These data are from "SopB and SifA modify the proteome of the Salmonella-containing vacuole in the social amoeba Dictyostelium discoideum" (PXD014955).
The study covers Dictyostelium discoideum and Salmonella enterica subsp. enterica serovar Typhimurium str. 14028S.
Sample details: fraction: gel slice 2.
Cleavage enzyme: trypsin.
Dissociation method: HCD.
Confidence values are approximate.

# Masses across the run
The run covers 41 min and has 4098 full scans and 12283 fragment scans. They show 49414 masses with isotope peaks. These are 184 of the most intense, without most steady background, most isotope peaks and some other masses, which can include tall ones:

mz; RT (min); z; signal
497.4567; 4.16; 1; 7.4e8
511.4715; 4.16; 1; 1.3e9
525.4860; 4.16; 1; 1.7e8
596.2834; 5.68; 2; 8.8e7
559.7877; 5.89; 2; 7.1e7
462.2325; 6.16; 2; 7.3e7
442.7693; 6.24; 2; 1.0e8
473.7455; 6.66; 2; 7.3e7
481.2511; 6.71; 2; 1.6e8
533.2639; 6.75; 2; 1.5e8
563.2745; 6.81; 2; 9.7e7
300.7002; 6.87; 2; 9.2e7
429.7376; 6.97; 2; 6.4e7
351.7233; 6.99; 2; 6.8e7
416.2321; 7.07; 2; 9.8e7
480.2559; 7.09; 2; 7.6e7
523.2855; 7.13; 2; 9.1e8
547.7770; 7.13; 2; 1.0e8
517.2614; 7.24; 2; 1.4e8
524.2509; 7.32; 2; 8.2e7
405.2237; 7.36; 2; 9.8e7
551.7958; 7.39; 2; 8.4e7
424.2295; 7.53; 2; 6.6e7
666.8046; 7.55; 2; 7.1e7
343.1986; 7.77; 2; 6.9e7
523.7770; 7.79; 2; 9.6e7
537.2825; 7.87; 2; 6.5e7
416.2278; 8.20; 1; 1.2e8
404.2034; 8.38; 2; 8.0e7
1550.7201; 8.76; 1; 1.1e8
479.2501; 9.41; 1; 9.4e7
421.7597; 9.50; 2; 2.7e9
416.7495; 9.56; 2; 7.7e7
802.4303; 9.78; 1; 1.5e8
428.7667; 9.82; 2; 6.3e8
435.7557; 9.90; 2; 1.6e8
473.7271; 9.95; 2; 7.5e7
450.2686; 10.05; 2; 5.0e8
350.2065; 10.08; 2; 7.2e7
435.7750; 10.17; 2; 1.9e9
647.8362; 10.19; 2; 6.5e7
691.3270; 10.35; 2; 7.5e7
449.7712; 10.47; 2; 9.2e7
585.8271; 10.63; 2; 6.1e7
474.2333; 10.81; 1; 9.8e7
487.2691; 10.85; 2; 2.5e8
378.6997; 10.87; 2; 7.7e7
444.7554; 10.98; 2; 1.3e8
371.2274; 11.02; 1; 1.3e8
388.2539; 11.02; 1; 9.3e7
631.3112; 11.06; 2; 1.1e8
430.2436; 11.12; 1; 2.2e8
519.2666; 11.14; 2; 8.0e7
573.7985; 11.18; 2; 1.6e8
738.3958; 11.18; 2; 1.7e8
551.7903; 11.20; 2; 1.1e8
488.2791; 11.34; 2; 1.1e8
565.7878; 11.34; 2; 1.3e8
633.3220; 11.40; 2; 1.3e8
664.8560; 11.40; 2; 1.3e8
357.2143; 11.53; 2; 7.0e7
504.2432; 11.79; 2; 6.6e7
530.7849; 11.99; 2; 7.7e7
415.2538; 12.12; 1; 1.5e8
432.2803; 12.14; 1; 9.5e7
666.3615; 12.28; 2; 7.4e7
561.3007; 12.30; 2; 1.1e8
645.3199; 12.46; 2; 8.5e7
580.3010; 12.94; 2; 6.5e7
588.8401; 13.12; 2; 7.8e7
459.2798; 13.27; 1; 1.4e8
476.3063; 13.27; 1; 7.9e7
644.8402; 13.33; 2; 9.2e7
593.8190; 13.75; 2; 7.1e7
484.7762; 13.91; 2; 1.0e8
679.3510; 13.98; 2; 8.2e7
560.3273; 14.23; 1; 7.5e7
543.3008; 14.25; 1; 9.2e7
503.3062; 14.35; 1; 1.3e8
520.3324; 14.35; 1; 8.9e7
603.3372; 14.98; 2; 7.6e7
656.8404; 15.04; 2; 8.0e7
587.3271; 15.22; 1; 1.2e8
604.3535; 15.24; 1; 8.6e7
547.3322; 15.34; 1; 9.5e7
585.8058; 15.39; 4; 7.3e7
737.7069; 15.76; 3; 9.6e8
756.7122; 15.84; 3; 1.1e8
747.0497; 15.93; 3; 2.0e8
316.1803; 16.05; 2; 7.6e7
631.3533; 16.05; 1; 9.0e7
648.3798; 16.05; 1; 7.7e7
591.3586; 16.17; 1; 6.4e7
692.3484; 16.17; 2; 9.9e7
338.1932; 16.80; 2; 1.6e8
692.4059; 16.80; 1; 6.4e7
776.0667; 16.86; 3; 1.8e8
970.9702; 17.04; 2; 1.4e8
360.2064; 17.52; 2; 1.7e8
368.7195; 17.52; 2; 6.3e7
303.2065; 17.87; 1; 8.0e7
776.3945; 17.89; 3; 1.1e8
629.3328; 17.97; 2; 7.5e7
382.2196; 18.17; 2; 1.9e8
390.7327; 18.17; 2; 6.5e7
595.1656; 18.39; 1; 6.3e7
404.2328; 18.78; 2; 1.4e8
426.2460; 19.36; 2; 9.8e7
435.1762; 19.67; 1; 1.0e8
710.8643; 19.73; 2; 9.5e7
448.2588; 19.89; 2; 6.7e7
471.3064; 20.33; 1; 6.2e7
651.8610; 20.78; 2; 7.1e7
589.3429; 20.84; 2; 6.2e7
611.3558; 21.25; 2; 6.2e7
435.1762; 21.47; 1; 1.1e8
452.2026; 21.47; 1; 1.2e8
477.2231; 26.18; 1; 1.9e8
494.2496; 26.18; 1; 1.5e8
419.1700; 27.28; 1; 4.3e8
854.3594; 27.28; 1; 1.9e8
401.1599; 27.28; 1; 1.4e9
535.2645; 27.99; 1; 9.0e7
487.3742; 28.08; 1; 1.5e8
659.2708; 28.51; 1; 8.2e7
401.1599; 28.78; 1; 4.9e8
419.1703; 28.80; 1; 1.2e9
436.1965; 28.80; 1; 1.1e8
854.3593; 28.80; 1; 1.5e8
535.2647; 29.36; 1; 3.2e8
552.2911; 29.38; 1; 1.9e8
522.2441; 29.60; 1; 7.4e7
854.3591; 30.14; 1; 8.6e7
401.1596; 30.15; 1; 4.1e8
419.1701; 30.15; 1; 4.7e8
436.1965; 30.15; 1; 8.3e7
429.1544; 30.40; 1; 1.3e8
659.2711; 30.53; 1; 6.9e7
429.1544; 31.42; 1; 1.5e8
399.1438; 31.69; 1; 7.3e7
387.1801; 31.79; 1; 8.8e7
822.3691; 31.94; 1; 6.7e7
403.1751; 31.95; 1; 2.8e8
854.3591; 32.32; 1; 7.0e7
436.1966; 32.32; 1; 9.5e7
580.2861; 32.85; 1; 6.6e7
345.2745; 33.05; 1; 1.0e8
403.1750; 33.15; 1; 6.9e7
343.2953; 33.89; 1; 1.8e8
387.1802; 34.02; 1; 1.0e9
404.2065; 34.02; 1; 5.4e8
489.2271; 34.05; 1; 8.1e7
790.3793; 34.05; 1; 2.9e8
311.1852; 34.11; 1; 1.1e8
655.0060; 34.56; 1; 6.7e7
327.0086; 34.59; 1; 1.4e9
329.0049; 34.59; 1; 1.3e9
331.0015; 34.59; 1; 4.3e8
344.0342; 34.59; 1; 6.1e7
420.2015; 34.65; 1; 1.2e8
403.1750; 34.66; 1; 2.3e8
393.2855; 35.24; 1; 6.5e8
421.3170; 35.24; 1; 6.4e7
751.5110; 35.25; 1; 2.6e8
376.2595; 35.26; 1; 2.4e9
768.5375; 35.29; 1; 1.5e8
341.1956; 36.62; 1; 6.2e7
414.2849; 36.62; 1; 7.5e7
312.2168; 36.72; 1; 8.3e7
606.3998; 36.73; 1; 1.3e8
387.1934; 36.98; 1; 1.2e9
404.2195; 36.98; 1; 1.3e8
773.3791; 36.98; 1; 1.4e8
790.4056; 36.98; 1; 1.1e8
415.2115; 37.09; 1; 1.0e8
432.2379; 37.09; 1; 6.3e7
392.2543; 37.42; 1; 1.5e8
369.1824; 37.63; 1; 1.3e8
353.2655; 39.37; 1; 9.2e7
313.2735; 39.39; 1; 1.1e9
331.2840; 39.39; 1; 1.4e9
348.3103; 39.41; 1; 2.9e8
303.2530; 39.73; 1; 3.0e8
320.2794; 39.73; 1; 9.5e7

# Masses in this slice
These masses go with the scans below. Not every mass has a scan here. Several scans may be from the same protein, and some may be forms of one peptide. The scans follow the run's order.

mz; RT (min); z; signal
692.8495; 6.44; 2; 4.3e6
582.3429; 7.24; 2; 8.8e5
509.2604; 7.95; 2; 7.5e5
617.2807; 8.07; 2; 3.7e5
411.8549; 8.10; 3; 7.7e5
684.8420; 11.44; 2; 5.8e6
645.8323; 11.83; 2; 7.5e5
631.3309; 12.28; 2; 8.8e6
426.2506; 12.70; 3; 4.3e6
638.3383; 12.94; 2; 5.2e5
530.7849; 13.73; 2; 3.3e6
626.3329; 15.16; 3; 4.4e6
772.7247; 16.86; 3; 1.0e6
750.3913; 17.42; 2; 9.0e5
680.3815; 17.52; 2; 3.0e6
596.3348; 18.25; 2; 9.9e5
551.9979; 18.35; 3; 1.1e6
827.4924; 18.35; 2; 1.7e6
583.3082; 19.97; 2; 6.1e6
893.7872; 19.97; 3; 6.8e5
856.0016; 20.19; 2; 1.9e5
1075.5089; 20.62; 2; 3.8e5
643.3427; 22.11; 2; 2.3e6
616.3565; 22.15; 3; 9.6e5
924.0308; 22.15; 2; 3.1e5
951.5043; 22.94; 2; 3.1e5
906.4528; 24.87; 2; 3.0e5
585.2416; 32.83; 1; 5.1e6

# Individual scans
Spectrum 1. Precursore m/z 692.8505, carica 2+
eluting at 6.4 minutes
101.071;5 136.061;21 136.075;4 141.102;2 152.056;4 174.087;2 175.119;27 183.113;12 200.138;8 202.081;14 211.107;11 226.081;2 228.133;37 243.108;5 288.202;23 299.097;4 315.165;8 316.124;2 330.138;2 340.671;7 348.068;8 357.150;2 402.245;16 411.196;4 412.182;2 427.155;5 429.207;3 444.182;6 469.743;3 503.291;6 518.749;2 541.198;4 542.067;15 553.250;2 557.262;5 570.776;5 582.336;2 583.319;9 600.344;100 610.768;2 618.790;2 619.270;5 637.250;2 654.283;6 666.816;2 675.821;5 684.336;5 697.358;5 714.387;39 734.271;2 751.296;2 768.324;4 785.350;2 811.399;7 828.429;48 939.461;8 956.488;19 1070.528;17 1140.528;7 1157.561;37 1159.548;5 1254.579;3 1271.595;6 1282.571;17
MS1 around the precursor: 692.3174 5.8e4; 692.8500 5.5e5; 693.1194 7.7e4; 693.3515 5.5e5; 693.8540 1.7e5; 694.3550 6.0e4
Assignments:
| m/z | ion |
|---|---|
| 175.119 | y1 |
| 288.202 | y2 |
| 402.245 | y3 |
| 503.291 | y4 |
| 600.344 | y5 |
| 714.387 | y6 |
| 828.429 | y7 |
| 956.488 | y8 |
| 1070.528 | y9 |
| 1157.561 | y10 |
| 1271.595 | y11 |
| 228.133 | b2 |
| 315.165 | b3 |
| 429.207 | b4 |
| 557.262 | b5 |
| 785.350 | b7 |
| 582.336 | y5-H2O |
| 583.319 | y5-NH3 |
| 697.358 | y6-NH3 |
| 811.399 | y7-NH3 |
| 939.461 | y8-NH3 |
| 469.743 | y8-H2O^2+ |
| 1140.528 | y10-NH3 |
| 570.776 | y10-NH3^2+ |
| 1254.579 | y11-NH3 |
| 211.107 | b2-NH3 |
| 411.196 | b4-H2O |
| 412.182 | b4-NH3 |
| 654.283 | b6-NH3 |
| 768.324 | b7-NH3 |
| 200.138 | a2 |
| 684.336 | p-NH3^2+ |
| 174.087 | int. NS-CO |
| 202.081 | int. NS |
| 243.108 | int. NQ |
| 316.124 | int. NSN |
| 330.138 | int. SNQ |
| 357.150 | int. NQN |
| 444.182 | int. NSNQ |
| 101.071 | immonium Q |
Best candidate: INSNQNNPTNLR [secure, 99%]
From: J domain-containing protein (dnajc13, Q54LZ3)

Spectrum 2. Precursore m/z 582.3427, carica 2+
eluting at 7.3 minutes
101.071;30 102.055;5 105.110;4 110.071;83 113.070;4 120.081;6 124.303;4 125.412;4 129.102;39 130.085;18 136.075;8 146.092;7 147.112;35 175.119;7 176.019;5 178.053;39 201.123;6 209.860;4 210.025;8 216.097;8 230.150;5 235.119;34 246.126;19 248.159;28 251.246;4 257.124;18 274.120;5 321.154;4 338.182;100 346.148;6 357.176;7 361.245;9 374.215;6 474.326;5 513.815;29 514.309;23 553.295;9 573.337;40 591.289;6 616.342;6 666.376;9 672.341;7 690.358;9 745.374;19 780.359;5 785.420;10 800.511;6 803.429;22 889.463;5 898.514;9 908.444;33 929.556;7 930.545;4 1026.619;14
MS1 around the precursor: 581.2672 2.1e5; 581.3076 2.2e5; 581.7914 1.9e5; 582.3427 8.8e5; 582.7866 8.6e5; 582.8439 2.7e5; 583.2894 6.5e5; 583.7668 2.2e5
Assignments:
| m/z | ion |
|---|---|
| 147.112 | y1 |
| 248.159 | y2 |
| 361.245 | y3 |
| 474.326 | y4 |
| 800.511 | y7 |
| 929.556 | y8 |
| 1026.619 | y9 |
| 513.815 | y9^2+ |
| 235.119 | b2 |
| 591.289 | b5 |
| 690.358 | b6 |
| 803.429 | b7 |
| 129.102 | y1-H2O |
| 130.085 | y1-NH3 |
| 230.150 | y2-H2O |
| 346.148 | b3-H2O |
| 672.341 | b6-H2O |
| 785.420 | b7-H2O |
| 898.514 | b8-H2O |
| 573.337 | p-H2O^2+ |
| 357.176 | int. EQV |
| 553.295 | int. PEQVV |
| 666.376 | int. PEQVVI |
| 101.071 | immonium Q |
| 102.055 | immonium E |
| 110.071 | immonium H |
Best candidate: HPEQVVIITK [secure, 99%]
From: J domain-containing protein (dnajc13, Q54LZ3)

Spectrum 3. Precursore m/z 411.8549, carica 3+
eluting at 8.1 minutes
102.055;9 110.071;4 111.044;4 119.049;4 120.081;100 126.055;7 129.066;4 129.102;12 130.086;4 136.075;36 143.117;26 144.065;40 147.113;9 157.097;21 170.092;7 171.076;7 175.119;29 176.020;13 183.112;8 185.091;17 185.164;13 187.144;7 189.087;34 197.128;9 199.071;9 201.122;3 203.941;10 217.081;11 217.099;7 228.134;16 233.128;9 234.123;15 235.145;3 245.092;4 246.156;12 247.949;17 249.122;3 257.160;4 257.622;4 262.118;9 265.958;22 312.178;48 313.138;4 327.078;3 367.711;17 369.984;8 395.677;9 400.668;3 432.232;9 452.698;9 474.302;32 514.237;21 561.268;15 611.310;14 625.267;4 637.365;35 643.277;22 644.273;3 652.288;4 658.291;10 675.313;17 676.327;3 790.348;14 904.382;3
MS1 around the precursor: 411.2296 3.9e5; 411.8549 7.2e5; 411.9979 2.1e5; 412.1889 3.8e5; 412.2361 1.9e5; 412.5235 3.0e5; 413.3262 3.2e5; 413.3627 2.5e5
Assignments:
| m/z | ion |
|---|---|
| 175.119 | y1 |
| 312.178 | y2 |
| 514.237 | y4 |
| 257.622 | y4^2+ |
| 643.277 | y5 |
| 790.348 | y6 |
| 395.677 | y6^2+ |
| 904.382 | y7 |
| 452.698 | y7^2+ |
| 217.081 | b2 |
| 625.267 | y5-H2O |
| 313.138 | y5-H2O^2+ |
| 199.071 | b2-H2O |
| 189.087 | a2 |
| 102.055 | immonium E |
| 110.071 | immonium H |
| 120.081 | immonium F |
Best candidate: DTLNFESDHR [secure, 99%]
From: J domain-containing protein (dnajc13, Q54LZ3)

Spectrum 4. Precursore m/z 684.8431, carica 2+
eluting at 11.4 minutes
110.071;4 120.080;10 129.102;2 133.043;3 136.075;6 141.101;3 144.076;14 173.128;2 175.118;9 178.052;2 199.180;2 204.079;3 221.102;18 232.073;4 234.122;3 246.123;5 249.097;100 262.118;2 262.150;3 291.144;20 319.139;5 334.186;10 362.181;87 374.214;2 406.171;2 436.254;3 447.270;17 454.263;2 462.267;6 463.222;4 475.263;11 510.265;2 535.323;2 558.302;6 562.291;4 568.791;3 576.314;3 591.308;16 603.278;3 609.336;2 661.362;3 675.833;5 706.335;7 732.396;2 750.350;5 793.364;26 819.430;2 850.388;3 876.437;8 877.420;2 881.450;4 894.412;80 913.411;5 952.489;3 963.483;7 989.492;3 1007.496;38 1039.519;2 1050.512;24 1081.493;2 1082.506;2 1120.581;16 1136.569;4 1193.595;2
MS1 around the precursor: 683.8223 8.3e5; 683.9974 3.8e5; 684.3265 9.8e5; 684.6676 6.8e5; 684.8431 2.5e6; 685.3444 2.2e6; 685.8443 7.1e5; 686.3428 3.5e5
Assignments:
| m/z | ion |
|---|---|
| 175.118 | y1 |
| 262.150 | y2 |
| 462.267 | y4 |
| 591.308 | y5 |
| 706.335 | y6 |
| 793.364 | y7 |
| 894.412 | y8 |
| 1007.496 | y9 |
| 1120.581 | y10 |
| 249.097 | b2 |
| 362.181 | b3 |
| 475.263 | b4 |
| 576.314 | b5 |
| 989.492 | y9-H2O |
| 232.073 | b2-NH3 |
| 558.302 | b5-H2O |
| 221.102 | a2 |
| 334.186 | a3 |
| 447.270 | a4 |
| 675.833 | p-H2O^2+ |
| 110.071 | immonium H |
Best candidate: [Gln->pyro-Glu]-QHLITSDESLSR [secure, 99%]
From: J domain-containing protein (dnajc13, Q54LZ3)

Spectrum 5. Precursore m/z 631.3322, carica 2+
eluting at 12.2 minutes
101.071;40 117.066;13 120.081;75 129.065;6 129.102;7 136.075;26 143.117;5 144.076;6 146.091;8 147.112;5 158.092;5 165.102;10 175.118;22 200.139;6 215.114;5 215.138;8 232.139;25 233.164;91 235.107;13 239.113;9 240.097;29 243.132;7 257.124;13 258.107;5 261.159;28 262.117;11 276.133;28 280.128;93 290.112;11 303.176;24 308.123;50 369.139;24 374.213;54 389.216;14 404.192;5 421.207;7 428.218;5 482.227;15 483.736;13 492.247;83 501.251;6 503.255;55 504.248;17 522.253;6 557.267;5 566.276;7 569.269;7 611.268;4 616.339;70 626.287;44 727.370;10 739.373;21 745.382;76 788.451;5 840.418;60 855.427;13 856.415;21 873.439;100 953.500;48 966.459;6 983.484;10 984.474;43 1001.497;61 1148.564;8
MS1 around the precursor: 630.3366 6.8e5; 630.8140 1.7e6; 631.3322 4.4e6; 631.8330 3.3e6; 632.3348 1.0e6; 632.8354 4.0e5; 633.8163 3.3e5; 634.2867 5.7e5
Assignments:
| m/z | ion |
|---|---|
| 175.118 | y1 |
| 232.139 | y2 |
| 303.176 | y3 |
| 374.213 | y4 |
| 503.255 | y5 |
| 616.339 | y6 |
| 745.382 | y7 |
| 873.439 | y8 |
| 1001.497 | y9 |
| 501.251 | y9^2+ |
| 1148.564 | y10 |
| 261.159 | b2 |
| 389.216 | b3 |
| 158.092 | y1-NH3 |
| 215.114 | y2-NH3 |
| 727.370 | y7-H2O |
| 855.427 | y8-H2O |
| 856.415 | y8-NH3 |
| 428.218 | y8-H2O^2+ |
| 983.484 | y9-H2O |
| 984.474 | y9-NH3 |
| 492.247 | y9-H2O^2+ |
| 566.276 | y10-NH3^2+ |
| 233.164 | a2 |
| 129.065 | int. AG |
| 215.138 | int. EL-CO |
| 240.097 | int. QE-H2O |
| 243.132 | int. EL |
| 257.124 | int. QQ |
| 258.107 | int. QE |
| 276.133 | int. FQ |
| 404.192 | int. FQQ |
| 101.071 | immonium Q |
| 120.081 | immonium F |
Best candidate: LFQQELEAAGR [secure, 99%]
From: J domain-containing protein (dnajc13, Q54LZ3)

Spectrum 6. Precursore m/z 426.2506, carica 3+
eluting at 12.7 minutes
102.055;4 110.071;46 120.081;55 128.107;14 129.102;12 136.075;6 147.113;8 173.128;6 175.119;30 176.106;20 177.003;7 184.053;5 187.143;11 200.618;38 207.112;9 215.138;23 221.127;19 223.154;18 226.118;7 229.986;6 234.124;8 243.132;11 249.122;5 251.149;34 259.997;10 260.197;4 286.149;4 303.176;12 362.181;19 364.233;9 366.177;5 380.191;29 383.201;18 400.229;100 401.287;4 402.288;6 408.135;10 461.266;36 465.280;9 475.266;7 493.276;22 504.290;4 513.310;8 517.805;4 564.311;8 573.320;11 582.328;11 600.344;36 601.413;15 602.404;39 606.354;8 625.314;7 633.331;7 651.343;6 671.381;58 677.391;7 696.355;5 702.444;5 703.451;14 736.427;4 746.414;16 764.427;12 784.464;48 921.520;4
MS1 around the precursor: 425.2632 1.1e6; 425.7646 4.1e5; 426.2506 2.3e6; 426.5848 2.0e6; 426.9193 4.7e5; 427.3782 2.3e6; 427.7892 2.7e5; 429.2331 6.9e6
Assignments:
| m/z | ion |
|---|---|
| 175.119 | y1 |
| 303.176 | y2 |
| 400.229 | y3 |
| 200.618 | y3^2+ |
| 513.310 | y4 |
| 600.344 | y5 |
| 671.381 | y6 |
| 784.464 | y7 |
| 921.520 | y8 |
| 461.266 | y8^2+ |
| 517.805 | y9^2+ |
| 582.328 | y10^2+ |
| 243.132 | b2 |
| 493.276 | b4 |
| 606.354 | b5 |
| 677.391 | b6 |
| 764.427 | b7 |
| 286.149 | y2-NH3 |
| 383.201 | y3-NH3 |
| 573.320 | y10-H2O^2+ |
| 475.266 | b4-H2O |
| 746.414 | b7-H2O |
| 215.138 | a2 |
| 465.280 | a4 |
| 736.427 | a7 |
| 223.154 | int. LH-CO |
| 226.118 | int. PQ |
| 251.149 | int. LH |
| 362.181 | int. ELH-H2O |
| 364.233 | int. LHL |
| 380.191 | int. ELH |
| 102.055 | immonium E |
| 110.071 | immonium H |
Best candidate: IELHLASLPQR [secure, 99%]
From: J domain-containing protein (dnajc13, Q54LZ3)

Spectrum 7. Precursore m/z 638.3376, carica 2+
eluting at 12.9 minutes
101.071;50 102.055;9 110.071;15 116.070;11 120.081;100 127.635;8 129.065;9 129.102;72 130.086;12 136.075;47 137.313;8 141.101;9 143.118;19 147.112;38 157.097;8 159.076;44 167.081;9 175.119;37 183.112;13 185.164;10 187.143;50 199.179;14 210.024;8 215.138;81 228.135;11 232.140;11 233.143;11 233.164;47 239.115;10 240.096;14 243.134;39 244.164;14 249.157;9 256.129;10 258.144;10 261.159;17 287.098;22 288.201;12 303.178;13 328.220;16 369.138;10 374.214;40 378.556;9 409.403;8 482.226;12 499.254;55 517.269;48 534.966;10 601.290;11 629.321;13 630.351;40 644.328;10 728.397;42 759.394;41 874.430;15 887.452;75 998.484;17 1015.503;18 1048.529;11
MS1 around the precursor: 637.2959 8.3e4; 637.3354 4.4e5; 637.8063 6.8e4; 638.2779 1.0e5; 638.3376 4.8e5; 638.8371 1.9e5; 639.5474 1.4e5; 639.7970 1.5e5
Against scan 5, this peptide measures about 14.01 Da heavier. Shared peaks include that scan's b2, y1, y2, y3 and y4. Shifted by that mass: that scan's y6 to 630.351, y8 to 887.452, y9 to 1015.503.
Assignments:
| m/z | ion |
|---|---|
| 175.119 | y1 |
| 232.140 | y2 |
| 303.178 | y3 |
| 374.214 | y4 |
| 630.351 | y6 |
| 887.452 | y8 |
| 1015.503 | y9 |
| 261.159 | b2 |
| 517.269 | b4 |
| 759.394 | b6 |
| 499.254 | y5-H2O |
| 998.484 | y9-NH3 |
| 233.164 | a2 |
| 629.321 | p-H2O^2+ |
| 101.071 | immonium Q |
| 102.055 | immonium E |
| 120.081 | immonium F |
Best candidate: LFQQELE[Methyl]AAGR [probable, 90%]
From: J domain-containing protein (dnajc13, Q54LZ3)

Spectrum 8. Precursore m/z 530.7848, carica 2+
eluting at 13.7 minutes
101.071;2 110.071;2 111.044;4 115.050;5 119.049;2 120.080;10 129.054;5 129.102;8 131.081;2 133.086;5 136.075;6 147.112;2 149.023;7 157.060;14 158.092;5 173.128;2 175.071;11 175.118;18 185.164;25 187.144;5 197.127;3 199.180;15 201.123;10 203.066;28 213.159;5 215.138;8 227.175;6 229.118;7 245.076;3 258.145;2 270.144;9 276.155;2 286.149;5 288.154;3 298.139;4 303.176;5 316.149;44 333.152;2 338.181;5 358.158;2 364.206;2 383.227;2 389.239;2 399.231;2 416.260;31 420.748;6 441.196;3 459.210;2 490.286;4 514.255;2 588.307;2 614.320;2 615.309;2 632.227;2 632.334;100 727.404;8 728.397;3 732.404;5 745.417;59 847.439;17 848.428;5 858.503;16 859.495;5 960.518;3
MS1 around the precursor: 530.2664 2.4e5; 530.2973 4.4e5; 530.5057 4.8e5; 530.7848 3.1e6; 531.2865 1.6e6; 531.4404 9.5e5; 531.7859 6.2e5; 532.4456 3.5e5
Assignments:
| m/z | ion |
|---|---|
| 175.118 | y1 |
| 303.176 | y2 |
| 416.260 | y3 |
| 632.334 | y5 |
| 745.417 | y6 |
| 858.503 | y7 |
| 203.066 | b2 |
| 316.149 | b3 |
| 158.092 | y1-NH3 |
| 286.149 | y2-NH3 |
| 399.231 | y3-NH3 |
| 614.320 | y5-H2O |
| 615.309 | y5-NH3 |
| 727.404 | y6-H2O |
| 728.397 | y6-NH3 |
| 364.206 | y6-H2O^2+ |
| 420.748 | y7-H2O^2+ |
| 298.139 | b3-H2O |
| 175.071 | a2 |
| 288.154 | a3 |
| 187.144 | int. LT-CO |
| 197.127 | int. LT-H2O |
| 199.180 | int. LL-CO |
| 201.123 | int. DL-CO |
| 215.138 | int. LT |
| 227.175 | int. LL |
| 229.118 | int. DL |
| 101.071 | immonium Q |
Best candidate: SDLLTDLQR [probable, 95%]
From: J domain-containing protein (dnajc13, Q54LZ3)

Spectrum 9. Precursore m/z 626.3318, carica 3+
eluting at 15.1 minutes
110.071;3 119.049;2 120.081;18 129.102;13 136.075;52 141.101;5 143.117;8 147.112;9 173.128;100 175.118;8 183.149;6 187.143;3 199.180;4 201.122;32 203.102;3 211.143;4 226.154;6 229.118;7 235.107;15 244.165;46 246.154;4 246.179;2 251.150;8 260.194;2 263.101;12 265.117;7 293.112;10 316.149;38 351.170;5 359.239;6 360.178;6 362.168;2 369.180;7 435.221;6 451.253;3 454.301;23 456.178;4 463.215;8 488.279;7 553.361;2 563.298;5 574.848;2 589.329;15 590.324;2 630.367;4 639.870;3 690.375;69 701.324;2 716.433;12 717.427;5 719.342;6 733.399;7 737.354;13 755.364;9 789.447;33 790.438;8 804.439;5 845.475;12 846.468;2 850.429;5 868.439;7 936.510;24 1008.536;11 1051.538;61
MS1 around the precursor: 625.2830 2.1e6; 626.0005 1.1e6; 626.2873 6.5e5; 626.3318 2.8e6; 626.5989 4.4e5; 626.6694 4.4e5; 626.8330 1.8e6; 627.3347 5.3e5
Assignments:
| m/z | ion |
|---|---|
| 147.112 | y1 |
| 244.165 | y2 |
| 454.301 | y4 |
| 716.433 | y6 |
| 845.475 | y7 |
| 1008.536 | y8 |
| 251.150 | b2 |
| 755.364 | b7 |
| 129.102 | y1-H2O |
| 226.154 | y2-H2O |
| 737.354 | b7-H2O |
| 369.180 | b7-H2O^2+ |
| 456.178 | int. YEY |
| 110.071 | immonium H |
| 136.075 | immonium Y |
Best candidate: LHSNTTTIYEYVPIPK with an M+1 precursor [secure, 99%]
From: J domain-containing protein (dnajc13, Q54LZ3)

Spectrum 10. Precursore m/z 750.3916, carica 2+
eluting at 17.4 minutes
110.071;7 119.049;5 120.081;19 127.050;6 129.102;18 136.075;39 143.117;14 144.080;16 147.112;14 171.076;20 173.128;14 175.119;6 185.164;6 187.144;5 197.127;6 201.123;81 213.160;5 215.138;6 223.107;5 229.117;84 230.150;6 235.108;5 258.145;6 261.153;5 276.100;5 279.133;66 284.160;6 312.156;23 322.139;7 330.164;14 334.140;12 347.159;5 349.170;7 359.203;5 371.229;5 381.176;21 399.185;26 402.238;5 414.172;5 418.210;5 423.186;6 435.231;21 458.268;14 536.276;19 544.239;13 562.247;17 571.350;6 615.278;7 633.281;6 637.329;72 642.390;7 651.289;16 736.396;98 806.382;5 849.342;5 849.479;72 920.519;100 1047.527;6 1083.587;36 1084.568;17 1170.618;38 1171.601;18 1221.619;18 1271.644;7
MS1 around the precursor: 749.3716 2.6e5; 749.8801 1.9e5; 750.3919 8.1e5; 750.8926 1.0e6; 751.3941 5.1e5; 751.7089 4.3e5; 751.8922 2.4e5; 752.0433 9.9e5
Assignments:
| m/z | ion |
|---|---|
| 279.133 | y2 |
| 435.231 | y3 |
| 536.276 | y4 |
| 637.329 | y5 |
| 736.396 | y6 |
| 849.479 | y7 |
| 920.519 | y8 |
| 1083.587 | y9 |
| 1170.618 | y10 |
| 1271.644 | y11 |
| 229.117 | b2 |
| 330.164 | b3 |
| 651.289 | b6 |
| 418.210 | y3-NH3 |
| 312.156 | b3-H2O |
| 399.185 | b4-H2O |
| 562.247 | b5-H2O |
| 633.281 | b6-H2O |
| 1047.527 | b10-H2O |
| 201.123 | a2 |
| 185.164 | int. IV-CO |
| 187.144 | int. LT-CO |
| 197.127 | int. LT-H2O |
| 213.160 | int. IV |
| 215.138 | int. LT |
| 235.108 | int. YA |
| 322.139 | int. SYA |
| 359.203 | int. TTR |
| 423.186 | int. TSYA |
| 458.268 | int. VTTR |
| 136.075 | immonium Y |
Best candidate: DLTSYAIVTTRPY [secure, 99%]
From: J domain-containing protein (dnajc13, Q54LZ3)

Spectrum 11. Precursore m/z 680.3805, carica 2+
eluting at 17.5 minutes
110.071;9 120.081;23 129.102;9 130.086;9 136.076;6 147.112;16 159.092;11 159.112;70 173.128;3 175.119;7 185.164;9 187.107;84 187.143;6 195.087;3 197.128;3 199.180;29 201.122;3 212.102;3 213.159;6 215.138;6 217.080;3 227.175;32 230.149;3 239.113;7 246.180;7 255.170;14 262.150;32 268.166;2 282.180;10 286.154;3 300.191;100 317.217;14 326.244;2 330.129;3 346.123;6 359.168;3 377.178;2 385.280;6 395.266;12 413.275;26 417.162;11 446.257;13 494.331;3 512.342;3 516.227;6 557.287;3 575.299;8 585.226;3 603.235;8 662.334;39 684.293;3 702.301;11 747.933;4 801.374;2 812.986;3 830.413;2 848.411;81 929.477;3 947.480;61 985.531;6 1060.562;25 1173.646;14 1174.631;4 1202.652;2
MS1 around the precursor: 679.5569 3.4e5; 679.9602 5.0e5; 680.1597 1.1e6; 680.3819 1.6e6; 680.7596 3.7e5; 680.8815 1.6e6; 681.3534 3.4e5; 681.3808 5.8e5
Assignments:
| m/z | ion |
|---|---|
| 147.112 | y1 |
| 246.180 | y2 |
| 317.217 | y3 |
| 446.257 | y4 |
| 575.299 | y5 |
| 662.334 | y6 |
| 848.411 | y7 |
| 947.480 | y8 |
| 1060.562 | y9 |
| 1173.646 | y10 |
| 187.107 | b2 |
| 300.191 | b3 |
| 413.275 | b4 |
| 512.342 | b5 |
| 129.102 | y1-H2O |
| 130.086 | y1-NH3 |
| 557.287 | y5-H2O |
| 929.477 | y8-H2O |
| 282.180 | b3-H2O |
| 395.266 | b4-H2O |
| 494.331 | b5-H2O |
| 159.112 | a2 |
| 385.280 | a4 |
| 185.164 | int. VL-CO |
| 199.180 | int. LL-CO |
| 213.159 | int. VL |
| 217.080 | int. SE |
| 227.175 | int. LL |
| 286.154 | int. VW |
| 326.244 | int. VLL |
| 330.129 | int. EEA |
| 346.123 | int. SEE |
| 417.162 | int. SEEA |
| 159.092 | immonium W |
Best candidate: SVLLVWSEEAVK [secure, 99%]
From: J domain-containing protein (dnajc13, Q54LZ3)

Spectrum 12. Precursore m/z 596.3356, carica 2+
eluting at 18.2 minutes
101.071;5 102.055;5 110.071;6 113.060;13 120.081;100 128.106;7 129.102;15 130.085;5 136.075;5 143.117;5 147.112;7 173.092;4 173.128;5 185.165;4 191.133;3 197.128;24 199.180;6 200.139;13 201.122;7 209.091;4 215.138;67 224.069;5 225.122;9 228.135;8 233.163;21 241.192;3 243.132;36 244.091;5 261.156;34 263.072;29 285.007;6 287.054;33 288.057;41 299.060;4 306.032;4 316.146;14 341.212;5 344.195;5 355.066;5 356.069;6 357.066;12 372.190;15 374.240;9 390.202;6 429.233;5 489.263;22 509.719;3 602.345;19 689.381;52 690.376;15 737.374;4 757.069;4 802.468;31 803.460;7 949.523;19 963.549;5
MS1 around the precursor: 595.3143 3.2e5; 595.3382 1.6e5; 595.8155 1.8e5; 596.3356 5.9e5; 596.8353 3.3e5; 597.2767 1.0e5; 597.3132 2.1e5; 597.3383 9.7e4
Assignments:
| m/z | ion |
|---|---|
| 147.112 | y1 |
| 261.156 | y2 |
| 374.240 | y3 |
| 489.263 | y4 |
| 602.345 | y5 |
| 689.381 | y6 |
| 802.468 | y7 |
| 949.523 | y8 |
| 243.132 | b2 |
| 390.202 | b3 |
| 129.102 | y1-H2O |
| 130.085 | y1-NH3 |
| 225.122 | b2-H2O |
| 372.190 | b3-H2O |
| 102.055 | a1 |
| 215.138 | a2 |
| 173.128 | int. LS-CO |
| 200.139 | int. LN-CO |
| 201.122 | int. LS |
| 228.135 | int. LN |
| 429.233 | int. LSID |
| 120.081 | immonium F |
Best candidate: ELFLSIDLNK [secure, 99%]
From: J domain-containing protein (dnajc13, Q54LZ3)

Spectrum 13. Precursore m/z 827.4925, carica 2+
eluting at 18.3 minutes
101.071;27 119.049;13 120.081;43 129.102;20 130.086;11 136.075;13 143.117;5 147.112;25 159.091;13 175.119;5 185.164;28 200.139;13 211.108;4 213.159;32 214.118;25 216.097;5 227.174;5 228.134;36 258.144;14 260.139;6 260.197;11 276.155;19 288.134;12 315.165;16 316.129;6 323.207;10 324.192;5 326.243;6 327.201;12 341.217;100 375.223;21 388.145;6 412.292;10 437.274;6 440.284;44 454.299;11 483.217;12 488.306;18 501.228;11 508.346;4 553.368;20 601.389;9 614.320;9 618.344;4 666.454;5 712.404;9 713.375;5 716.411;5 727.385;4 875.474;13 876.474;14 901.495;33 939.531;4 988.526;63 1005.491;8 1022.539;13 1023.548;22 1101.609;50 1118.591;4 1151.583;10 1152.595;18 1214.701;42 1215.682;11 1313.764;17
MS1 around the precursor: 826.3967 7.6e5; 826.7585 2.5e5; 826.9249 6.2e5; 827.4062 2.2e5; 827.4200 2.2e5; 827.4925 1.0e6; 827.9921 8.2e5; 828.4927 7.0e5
Assignments:
| m/z | ion |
|---|---|
| 147.112 | y1 |
| 276.155 | y2 |
| 375.223 | y3 |
| 488.306 | y4 |
| 601.389 | y5 |
| 716.411 | y6 |
| 901.495 | y8 |
| 988.526 | y9 |
| 1101.609 | y10 |
| 1214.701 | y11 |
| 1313.764 | y12 |
| 213.159 | b2 |
| 341.217 | b3 |
| 440.284 | b4 |
| 553.368 | b5 |
| 666.454 | b6 |
| 129.102 | y1-H2O |
| 130.086 | y1-NH3 |
| 258.144 | y2-H2O |
| 712.404 | y13-H2O^2+ |
| 323.207 | b3-H2O |
| 324.192 | b3-NH3 |
| 185.164 | a2 |
| 412.292 | a4 |
| 200.139 | int. VQ-CO |
| 227.174 | int. LL |
| 228.134 | int. VQ |
| 326.243 | int. VLL |
| 327.201 | int. VQV |
| 388.145 | int. SGQD |
| 454.299 | int. QVLL |
| 101.071 | immonium Q |
Best candidate: IVQVLLSGQDILVEK [secure, 99%]
From: J domain-containing protein (dnajc13, Q54LZ3)

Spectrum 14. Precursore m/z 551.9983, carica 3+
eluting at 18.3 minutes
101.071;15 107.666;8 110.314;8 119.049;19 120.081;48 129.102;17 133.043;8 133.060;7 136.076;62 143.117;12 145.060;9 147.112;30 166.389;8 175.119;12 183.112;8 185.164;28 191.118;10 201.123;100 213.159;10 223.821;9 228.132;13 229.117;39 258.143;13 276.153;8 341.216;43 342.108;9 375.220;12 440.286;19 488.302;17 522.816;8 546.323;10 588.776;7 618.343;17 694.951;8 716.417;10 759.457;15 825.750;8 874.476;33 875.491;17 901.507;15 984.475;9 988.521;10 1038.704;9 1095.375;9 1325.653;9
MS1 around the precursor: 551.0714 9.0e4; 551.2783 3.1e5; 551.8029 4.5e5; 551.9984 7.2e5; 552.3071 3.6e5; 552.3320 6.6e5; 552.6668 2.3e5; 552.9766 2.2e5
Same neutral mass as scan 13, in a different charge state and at about the same time. The peaks in common include that scan's b4, y1, y2, y3, y4, y6, y8 and y9.
Assignments:
| m/z | ion |
|---|---|
| 147.112 | y1 |
| 276.153 | y2 |
| 375.220 | y3 |
| 488.302 | y4 |
| 716.417 | y6 |
| 901.507 | y8 |
| 988.521 | y9 |
| 213.159 | b2 |
| 341.216 | b3 |
| 440.286 | b4 |
| 129.102 | y1-H2O |
| 258.143 | y2-H2O |
| 185.164 | a2 |
| 546.323 | p-NH3^3+ |
| 101.071 | immonium Q |
Best candidate: IVQVLLSGQDILVEK [secure, 99%]
From: J domain-containing protein (dnajc13, Q54LZ3)

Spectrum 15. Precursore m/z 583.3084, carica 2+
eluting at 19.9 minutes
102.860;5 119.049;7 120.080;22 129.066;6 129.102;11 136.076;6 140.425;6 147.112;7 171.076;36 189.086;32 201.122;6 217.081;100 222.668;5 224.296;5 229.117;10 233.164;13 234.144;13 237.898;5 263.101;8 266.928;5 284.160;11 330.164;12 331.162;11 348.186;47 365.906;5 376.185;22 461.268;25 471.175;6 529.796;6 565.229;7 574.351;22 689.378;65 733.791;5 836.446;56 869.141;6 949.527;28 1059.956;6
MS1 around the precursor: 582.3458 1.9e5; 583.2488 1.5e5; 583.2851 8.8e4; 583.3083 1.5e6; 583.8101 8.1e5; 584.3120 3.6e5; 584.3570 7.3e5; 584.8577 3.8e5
Assignments:
| m/z | ion |
|---|---|
| 147.112 | y1 |
| 234.144 | y2 |
| 348.186 | y3 |
| 461.268 | y4 |
| 574.351 | y5 |
| 689.378 | y6 |
| 836.446 | y7 |
| 949.527 | y8 |
| 217.081 | b2 |
| 330.164 | b3 |
| 129.102 | y1-H2O |
| 331.162 | y3-NH3 |
| 189.086 | a2 |
| 201.122 | int. DL-CO |
| 229.117 | int. DL |
| 263.101 | int. FD |
| 376.185 | int. DLF |
| 120.080 | immonium F |
Best candidate: TDLFDLLNSK [secure, 99%]
From: J domain-containing protein (dnajc13, Q54LZ3)

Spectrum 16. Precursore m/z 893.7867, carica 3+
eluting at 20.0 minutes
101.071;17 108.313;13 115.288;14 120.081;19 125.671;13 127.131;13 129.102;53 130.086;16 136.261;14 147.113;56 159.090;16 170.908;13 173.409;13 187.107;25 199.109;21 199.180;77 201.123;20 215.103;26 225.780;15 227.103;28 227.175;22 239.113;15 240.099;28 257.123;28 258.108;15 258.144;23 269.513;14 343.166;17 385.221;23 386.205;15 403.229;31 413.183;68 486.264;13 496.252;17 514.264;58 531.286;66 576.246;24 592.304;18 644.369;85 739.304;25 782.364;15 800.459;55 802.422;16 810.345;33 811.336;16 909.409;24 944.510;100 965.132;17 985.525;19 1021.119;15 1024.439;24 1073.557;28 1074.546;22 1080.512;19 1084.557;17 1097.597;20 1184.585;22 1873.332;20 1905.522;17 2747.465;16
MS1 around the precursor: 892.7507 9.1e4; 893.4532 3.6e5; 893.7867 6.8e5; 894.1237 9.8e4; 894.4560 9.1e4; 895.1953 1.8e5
Assignments:
| m/z | ion |
|---|---|
| 147.113 | y1 |
| 403.229 | y3 |
| 531.286 | y4 |
| 644.369 | y5 |
| 800.459 | y7 |
| 944.510 | y9 |
| 1073.557 | y10 |
| 227.175 | b2 |
| 802.422 | b6 |
| 129.102 | y1-H2O |
| 130.086 | y1-NH3 |
| 258.144 | y2-NH3 |
| 385.221 | y3-H2O |
| 386.205 | y3-NH3 |
| 514.264 | y4-NH3 |
| 1184.585 | y11-NH3 |
| 592.304 | y11-H2O^2+ |
| 199.180 | a2 |
| 187.107 | int. VD-CO |
| 199.109 | int. PE-CO |
| 215.103 | int. VD |
| 227.103 | int. PE |
| 240.099 | int. QE-H2O |
| 257.123 | int. QQ |
| 258.108 | int. QE |
| 413.183 | int. PEW |
| 576.246 | int. PEWY |
| 739.304 | int. PEWYY |
| 810.345 | int. PEWYYA |
| 101.071 | immonium Q |
| 159.090 | immonium W |
Best candidate: LLPEWYYAVDVQQEGSGVIQQQK with an M+1 precursor [probable, 90%]
From: J domain-containing protein (dnajc13, Q54LZ3)

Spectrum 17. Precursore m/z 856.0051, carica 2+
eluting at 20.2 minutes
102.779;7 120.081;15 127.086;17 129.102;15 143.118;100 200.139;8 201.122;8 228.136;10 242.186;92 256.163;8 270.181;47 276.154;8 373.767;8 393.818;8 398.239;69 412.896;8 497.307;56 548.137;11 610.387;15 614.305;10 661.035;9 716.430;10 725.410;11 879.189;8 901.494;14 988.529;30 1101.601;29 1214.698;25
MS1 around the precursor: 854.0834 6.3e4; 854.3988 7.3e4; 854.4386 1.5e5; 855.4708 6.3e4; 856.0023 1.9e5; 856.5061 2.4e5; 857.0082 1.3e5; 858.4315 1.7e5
Against scan 14, this peptide measures about 57.02 Da heavier. The peaks in common include that scan's y2, y8 and y9. Moved by the same mass: that scan's b2 to 270.181, b3 to 398.239, b4 to 497.307.
Assignments:
| m/z | ion |
|---|---|
| 276.154 | y2 |
| 901.494 | y8 |
| 988.529 | y9 |
| 1101.601 | y10 |
| 1214.698 | y11 |
| 270.181 | b2 |
| 398.239 | b3 |
| 497.307 | b4 |
| 610.387 | b5 |
| 129.102 | y1-H2O |
| 143.118 | a1 |
| 242.186 | a2 |
| 200.139 | int. VQ-CO |
| 201.122 | int. LS |
| 228.136 | int. VQ |
Best candidate: [Carbamidomethyl]-IVQVLLSGQDILVEK [favoured, 75%] or none of these [outside chance, 25%]
From: J domain-containing protein (dnajc13, Q54LZ3), if the peptide is right

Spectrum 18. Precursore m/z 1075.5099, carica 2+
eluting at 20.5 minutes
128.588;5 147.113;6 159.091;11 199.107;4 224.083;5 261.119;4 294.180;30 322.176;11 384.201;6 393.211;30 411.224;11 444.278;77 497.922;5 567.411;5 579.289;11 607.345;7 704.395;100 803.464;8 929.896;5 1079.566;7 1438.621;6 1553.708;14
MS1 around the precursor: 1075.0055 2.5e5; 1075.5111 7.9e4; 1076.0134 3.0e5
Assignments:
| m/z | ion |
|---|---|
| 147.113 | y1 |
| 444.278 | y4 |
| 607.345 | y5 |
| 704.395 | y6 |
| 803.464 | y7 |
| 1079.566 | y9 |
| 411.224 | b4 |
| 322.176 | b3-H2O |
| 393.211 | b4-H2O |
| 579.289 | b5-H2O |
| 199.107 | a2 |
| 159.091 | immonium W |
Best candidate: EPIAWNDEDFEVPYPSLK with an M+1 precursor [favoured, 80%] or EPIAWN[Deamidated]DEDFEVPYPSLK [outside chance, 10%]
Either deamidation, or the instrument picked a heavier isotope.
From: J domain-containing protein (dnajc13, Q54LZ3)

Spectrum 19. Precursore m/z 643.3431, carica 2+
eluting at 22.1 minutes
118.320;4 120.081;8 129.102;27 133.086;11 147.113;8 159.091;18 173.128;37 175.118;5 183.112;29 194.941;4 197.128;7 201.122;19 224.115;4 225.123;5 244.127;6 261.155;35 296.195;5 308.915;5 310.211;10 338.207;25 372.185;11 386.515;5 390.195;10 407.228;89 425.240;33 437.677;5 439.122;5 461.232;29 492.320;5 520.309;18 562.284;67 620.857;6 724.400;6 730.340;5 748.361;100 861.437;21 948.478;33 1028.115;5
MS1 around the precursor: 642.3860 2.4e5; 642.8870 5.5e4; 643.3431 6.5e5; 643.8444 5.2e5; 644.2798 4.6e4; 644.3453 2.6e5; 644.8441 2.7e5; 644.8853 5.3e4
Assignments:
| m/z | ion |
|---|---|
| 147.113 | y1 |
| 261.155 | y2 |
| 390.195 | y3 |
| 461.232 | y4 |
| 562.284 | y5 |
| 748.361 | y6 |
| 861.437 | y7 |
| 948.478 | y8 |
| 225.123 | b2 |
| 338.207 | b3 |
| 425.240 | b4 |
| 724.400 | b6 |
| 129.102 | y1-H2O |
| 244.127 | y2-NH3 |
| 372.185 | y3-H2O |
| 730.340 | y6-H2O |
| 407.228 | b4-H2O |
| 520.309 | b5-H2O |
| 197.128 | a2 |
| 310.211 | a3 |
| 173.128 | int. IS-CO |
| 183.112 | int. IS-H2O |
| 201.122 | int. IS |
| 159.091 | immonium W |
Best candidate: [Gln->pyro-Glu]-QLISLWTAENK [secure, 99%]
From: J domain-containing protein (dnajc13, Q54LZ3)

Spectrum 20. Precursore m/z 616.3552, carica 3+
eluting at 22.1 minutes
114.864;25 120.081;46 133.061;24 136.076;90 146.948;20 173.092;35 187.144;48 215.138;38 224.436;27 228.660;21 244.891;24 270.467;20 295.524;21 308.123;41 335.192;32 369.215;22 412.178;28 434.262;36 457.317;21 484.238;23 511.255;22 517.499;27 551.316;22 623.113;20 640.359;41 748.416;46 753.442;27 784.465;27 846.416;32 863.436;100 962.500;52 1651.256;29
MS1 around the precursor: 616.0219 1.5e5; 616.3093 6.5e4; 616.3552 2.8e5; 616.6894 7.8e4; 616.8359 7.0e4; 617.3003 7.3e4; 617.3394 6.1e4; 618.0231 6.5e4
Assignments:
| m/z | ion |
|---|---|
| 335.192 | y3 |
| 434.262 | y4 |
| 748.416 | y7 |
| 863.436 | y8 |
| 962.500 | y9 |
| 173.092 | b2 |
| 846.416 | y8-NH3 |
| 369.215 | b4-H2O |
| 640.359 | b7-H2O |
| 753.442 | b8-H2O |
Best candidate: TATLLASLLVDNSIVTSK with an M+1 precursor [probable, 90%]
From: J domain-containing protein (dnajc13, Q54LZ3)

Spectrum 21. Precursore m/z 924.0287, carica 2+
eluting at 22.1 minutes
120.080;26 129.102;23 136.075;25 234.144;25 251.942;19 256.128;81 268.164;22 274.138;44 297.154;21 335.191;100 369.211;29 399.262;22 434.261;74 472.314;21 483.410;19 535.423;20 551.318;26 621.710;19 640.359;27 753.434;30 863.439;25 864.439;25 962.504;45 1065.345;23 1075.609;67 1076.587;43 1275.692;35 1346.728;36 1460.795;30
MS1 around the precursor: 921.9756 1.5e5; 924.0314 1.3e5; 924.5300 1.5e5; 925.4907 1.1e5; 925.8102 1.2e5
Assignments:
| m/z | ion |
|---|---|
| 234.144 | y2 |
| 335.191 | y3 |
| 434.261 | y4 |
| 863.439 | y8 |
| 962.504 | y9 |
| 1075.609 | y10 |
| 1275.692 | y12 |
| 1346.728 | y13 |
| 274.138 | b3 |
| 129.102 | y1-H2O |
| 256.128 | b3-H2O |
| 369.211 | b4-H2O |
| 640.359 | b7-H2O |
| 753.434 | b8-H2O |
| 864.439 | y8 M+1 |
Best candidate: TATLLASLLVDNSIVTSK with an M+1 precursor [secure, 99%]
From: J domain-containing protein (dnajc13, Q54LZ3)

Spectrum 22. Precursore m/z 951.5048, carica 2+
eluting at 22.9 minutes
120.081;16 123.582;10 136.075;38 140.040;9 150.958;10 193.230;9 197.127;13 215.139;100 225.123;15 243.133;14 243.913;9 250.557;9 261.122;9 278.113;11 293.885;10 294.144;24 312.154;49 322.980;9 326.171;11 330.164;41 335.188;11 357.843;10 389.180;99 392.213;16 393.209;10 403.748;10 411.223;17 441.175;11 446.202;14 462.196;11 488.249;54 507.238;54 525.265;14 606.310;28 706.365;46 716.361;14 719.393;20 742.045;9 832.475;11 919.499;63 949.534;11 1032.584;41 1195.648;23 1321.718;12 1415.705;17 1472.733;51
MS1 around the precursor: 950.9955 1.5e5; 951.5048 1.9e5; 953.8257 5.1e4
Assignments:
| m/z | ion |
|---|---|
| 335.188 | y3 |
| 392.213 | y4 |
| 507.238 | y5 |
| 606.310 | y6 |
| 719.393 | y7 |
| 832.475 | y8 |
| 919.499 | y9 |
| 1032.584 | y10 |
| 1195.648 | y11 |
| 1472.733 | y14 |
| 243.133 | b2 |
| 330.164 | b3 |
| 225.123 | b2-H2O |
| 312.154 | b3-H2O |
| 411.223 | b4-H2O |
| 525.265 | b6-H2O |
| 215.139 | a2 |
| 278.113 | int. GGY |
| 441.175 | int. GGYY |
| 136.075 | immonium Y |
Best candidate: EISVGGYYISLLVDGTSK with an M+1 precursor [probable, 90%]
From: J domain-containing protein (dnajc13, Q54LZ3)

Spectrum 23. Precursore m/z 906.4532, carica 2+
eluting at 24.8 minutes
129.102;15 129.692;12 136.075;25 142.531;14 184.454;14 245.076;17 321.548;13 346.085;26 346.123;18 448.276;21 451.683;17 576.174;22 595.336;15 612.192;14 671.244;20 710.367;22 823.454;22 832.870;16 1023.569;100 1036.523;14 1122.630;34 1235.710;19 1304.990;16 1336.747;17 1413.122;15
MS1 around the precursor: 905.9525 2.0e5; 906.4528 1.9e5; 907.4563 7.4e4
Assignments:
| m/z | ion |
|---|---|
| 448.276 | y4 |
| 595.336 | y5 |
| 710.367 | y6 |
| 823.454 | y7 |
| 1023.569 | y9 |
| 1122.630 | y10 |
| 1235.710 | y11 |
| 1336.747 | y12 |
| 346.085 | b3 |
| 576.174 | b5 |
| 129.102 | y1-H2O |
| 671.244 | b6-H2O |
| 245.076 | int. DE |
| 346.123 | int. DET |
Best candidate: DDDETLVSIIDFTVTK with an M+1 precursor [secure, 99%]
From: J domain-containing protein (dnajc13, Q54LZ3)

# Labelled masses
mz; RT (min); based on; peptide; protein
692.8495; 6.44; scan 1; INSNQNNPTNLR; dnajc13
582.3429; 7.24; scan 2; HPEQVVIITK; dnajc13
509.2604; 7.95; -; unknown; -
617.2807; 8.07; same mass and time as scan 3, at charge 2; DTLNFESDHR; dnajc13
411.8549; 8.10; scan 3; DTLNFESDHR; dnajc13
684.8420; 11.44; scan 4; [Gln->pyro-Glu]-QHLITSDESLSR; dnajc13
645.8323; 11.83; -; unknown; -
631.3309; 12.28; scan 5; LFQQELEAAGR; dnajc13
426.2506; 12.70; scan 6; IELHLASLPQR; dnajc13
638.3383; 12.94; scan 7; LFQQELE[Methyl]AAGR; dnajc13
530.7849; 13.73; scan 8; SDLLTDLQR; dnajc13
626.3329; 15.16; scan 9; LHSNTTTIYEYVPIPK with an M+1 precursor; dnajc13
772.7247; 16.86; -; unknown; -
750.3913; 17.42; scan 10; DLTSYAIVTTRPY; dnajc13
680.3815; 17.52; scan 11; SVLLVWSEEAVK; dnajc13
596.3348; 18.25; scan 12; ELFLSIDLNK; dnajc13
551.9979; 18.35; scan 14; IVQVLLSGQDILVEK; dnajc13
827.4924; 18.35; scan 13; IVQVLLSGQDILVEK; dnajc13
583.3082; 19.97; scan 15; TDLFDLLNSK; dnajc13
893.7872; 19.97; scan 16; LLPEWYYAVDVQQEGSGVIQQQK with an M+1 precursor; dnajc13
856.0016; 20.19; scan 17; [Carbamidomethyl]-IVQVLLSGQDILVEK (uncertain); dnajc13, if the peptide is right
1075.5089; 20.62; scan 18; EPIAWNDEDFEVPYPSLK with an M+1 precursor (uncertain); dnajc13
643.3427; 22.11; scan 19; [Gln->pyro-Glu]-QLISLWTAENK; dnajc13
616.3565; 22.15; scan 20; TATLLASLLVDNSIVTSK with an M+1 precursor; dnajc13
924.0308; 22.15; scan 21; TATLLASLLVDNSIVTSK with an M+1 precursor; dnajc13
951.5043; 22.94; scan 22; EISVGGYYISLLVDGTSK with an M+1 precursor; dnajc13
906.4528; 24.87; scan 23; DDDETLVSIIDFTVTK with an M+1 precursor; dnajc13
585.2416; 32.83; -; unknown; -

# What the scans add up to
- Scans 1, 2, 3, 4, 5, 6, 7, 8, 9, 10, 11, 12, 13, 14, 15, 16, 18, 19, 20, 21, 22 and 23: 19 peptides of J domain-containing protein (dnajc13, Q54LZ3). These scans cover residues 73-82, 89-107, 277-292, 316-328, 578-587, 700-711, 721-731, 848-876, 878-895, 1013-1035, 1042-1051, 1143-1175, 1207-1218, 1269-1295 and 1335-1346 of its 2592 residues. Scan 17 may belong here too.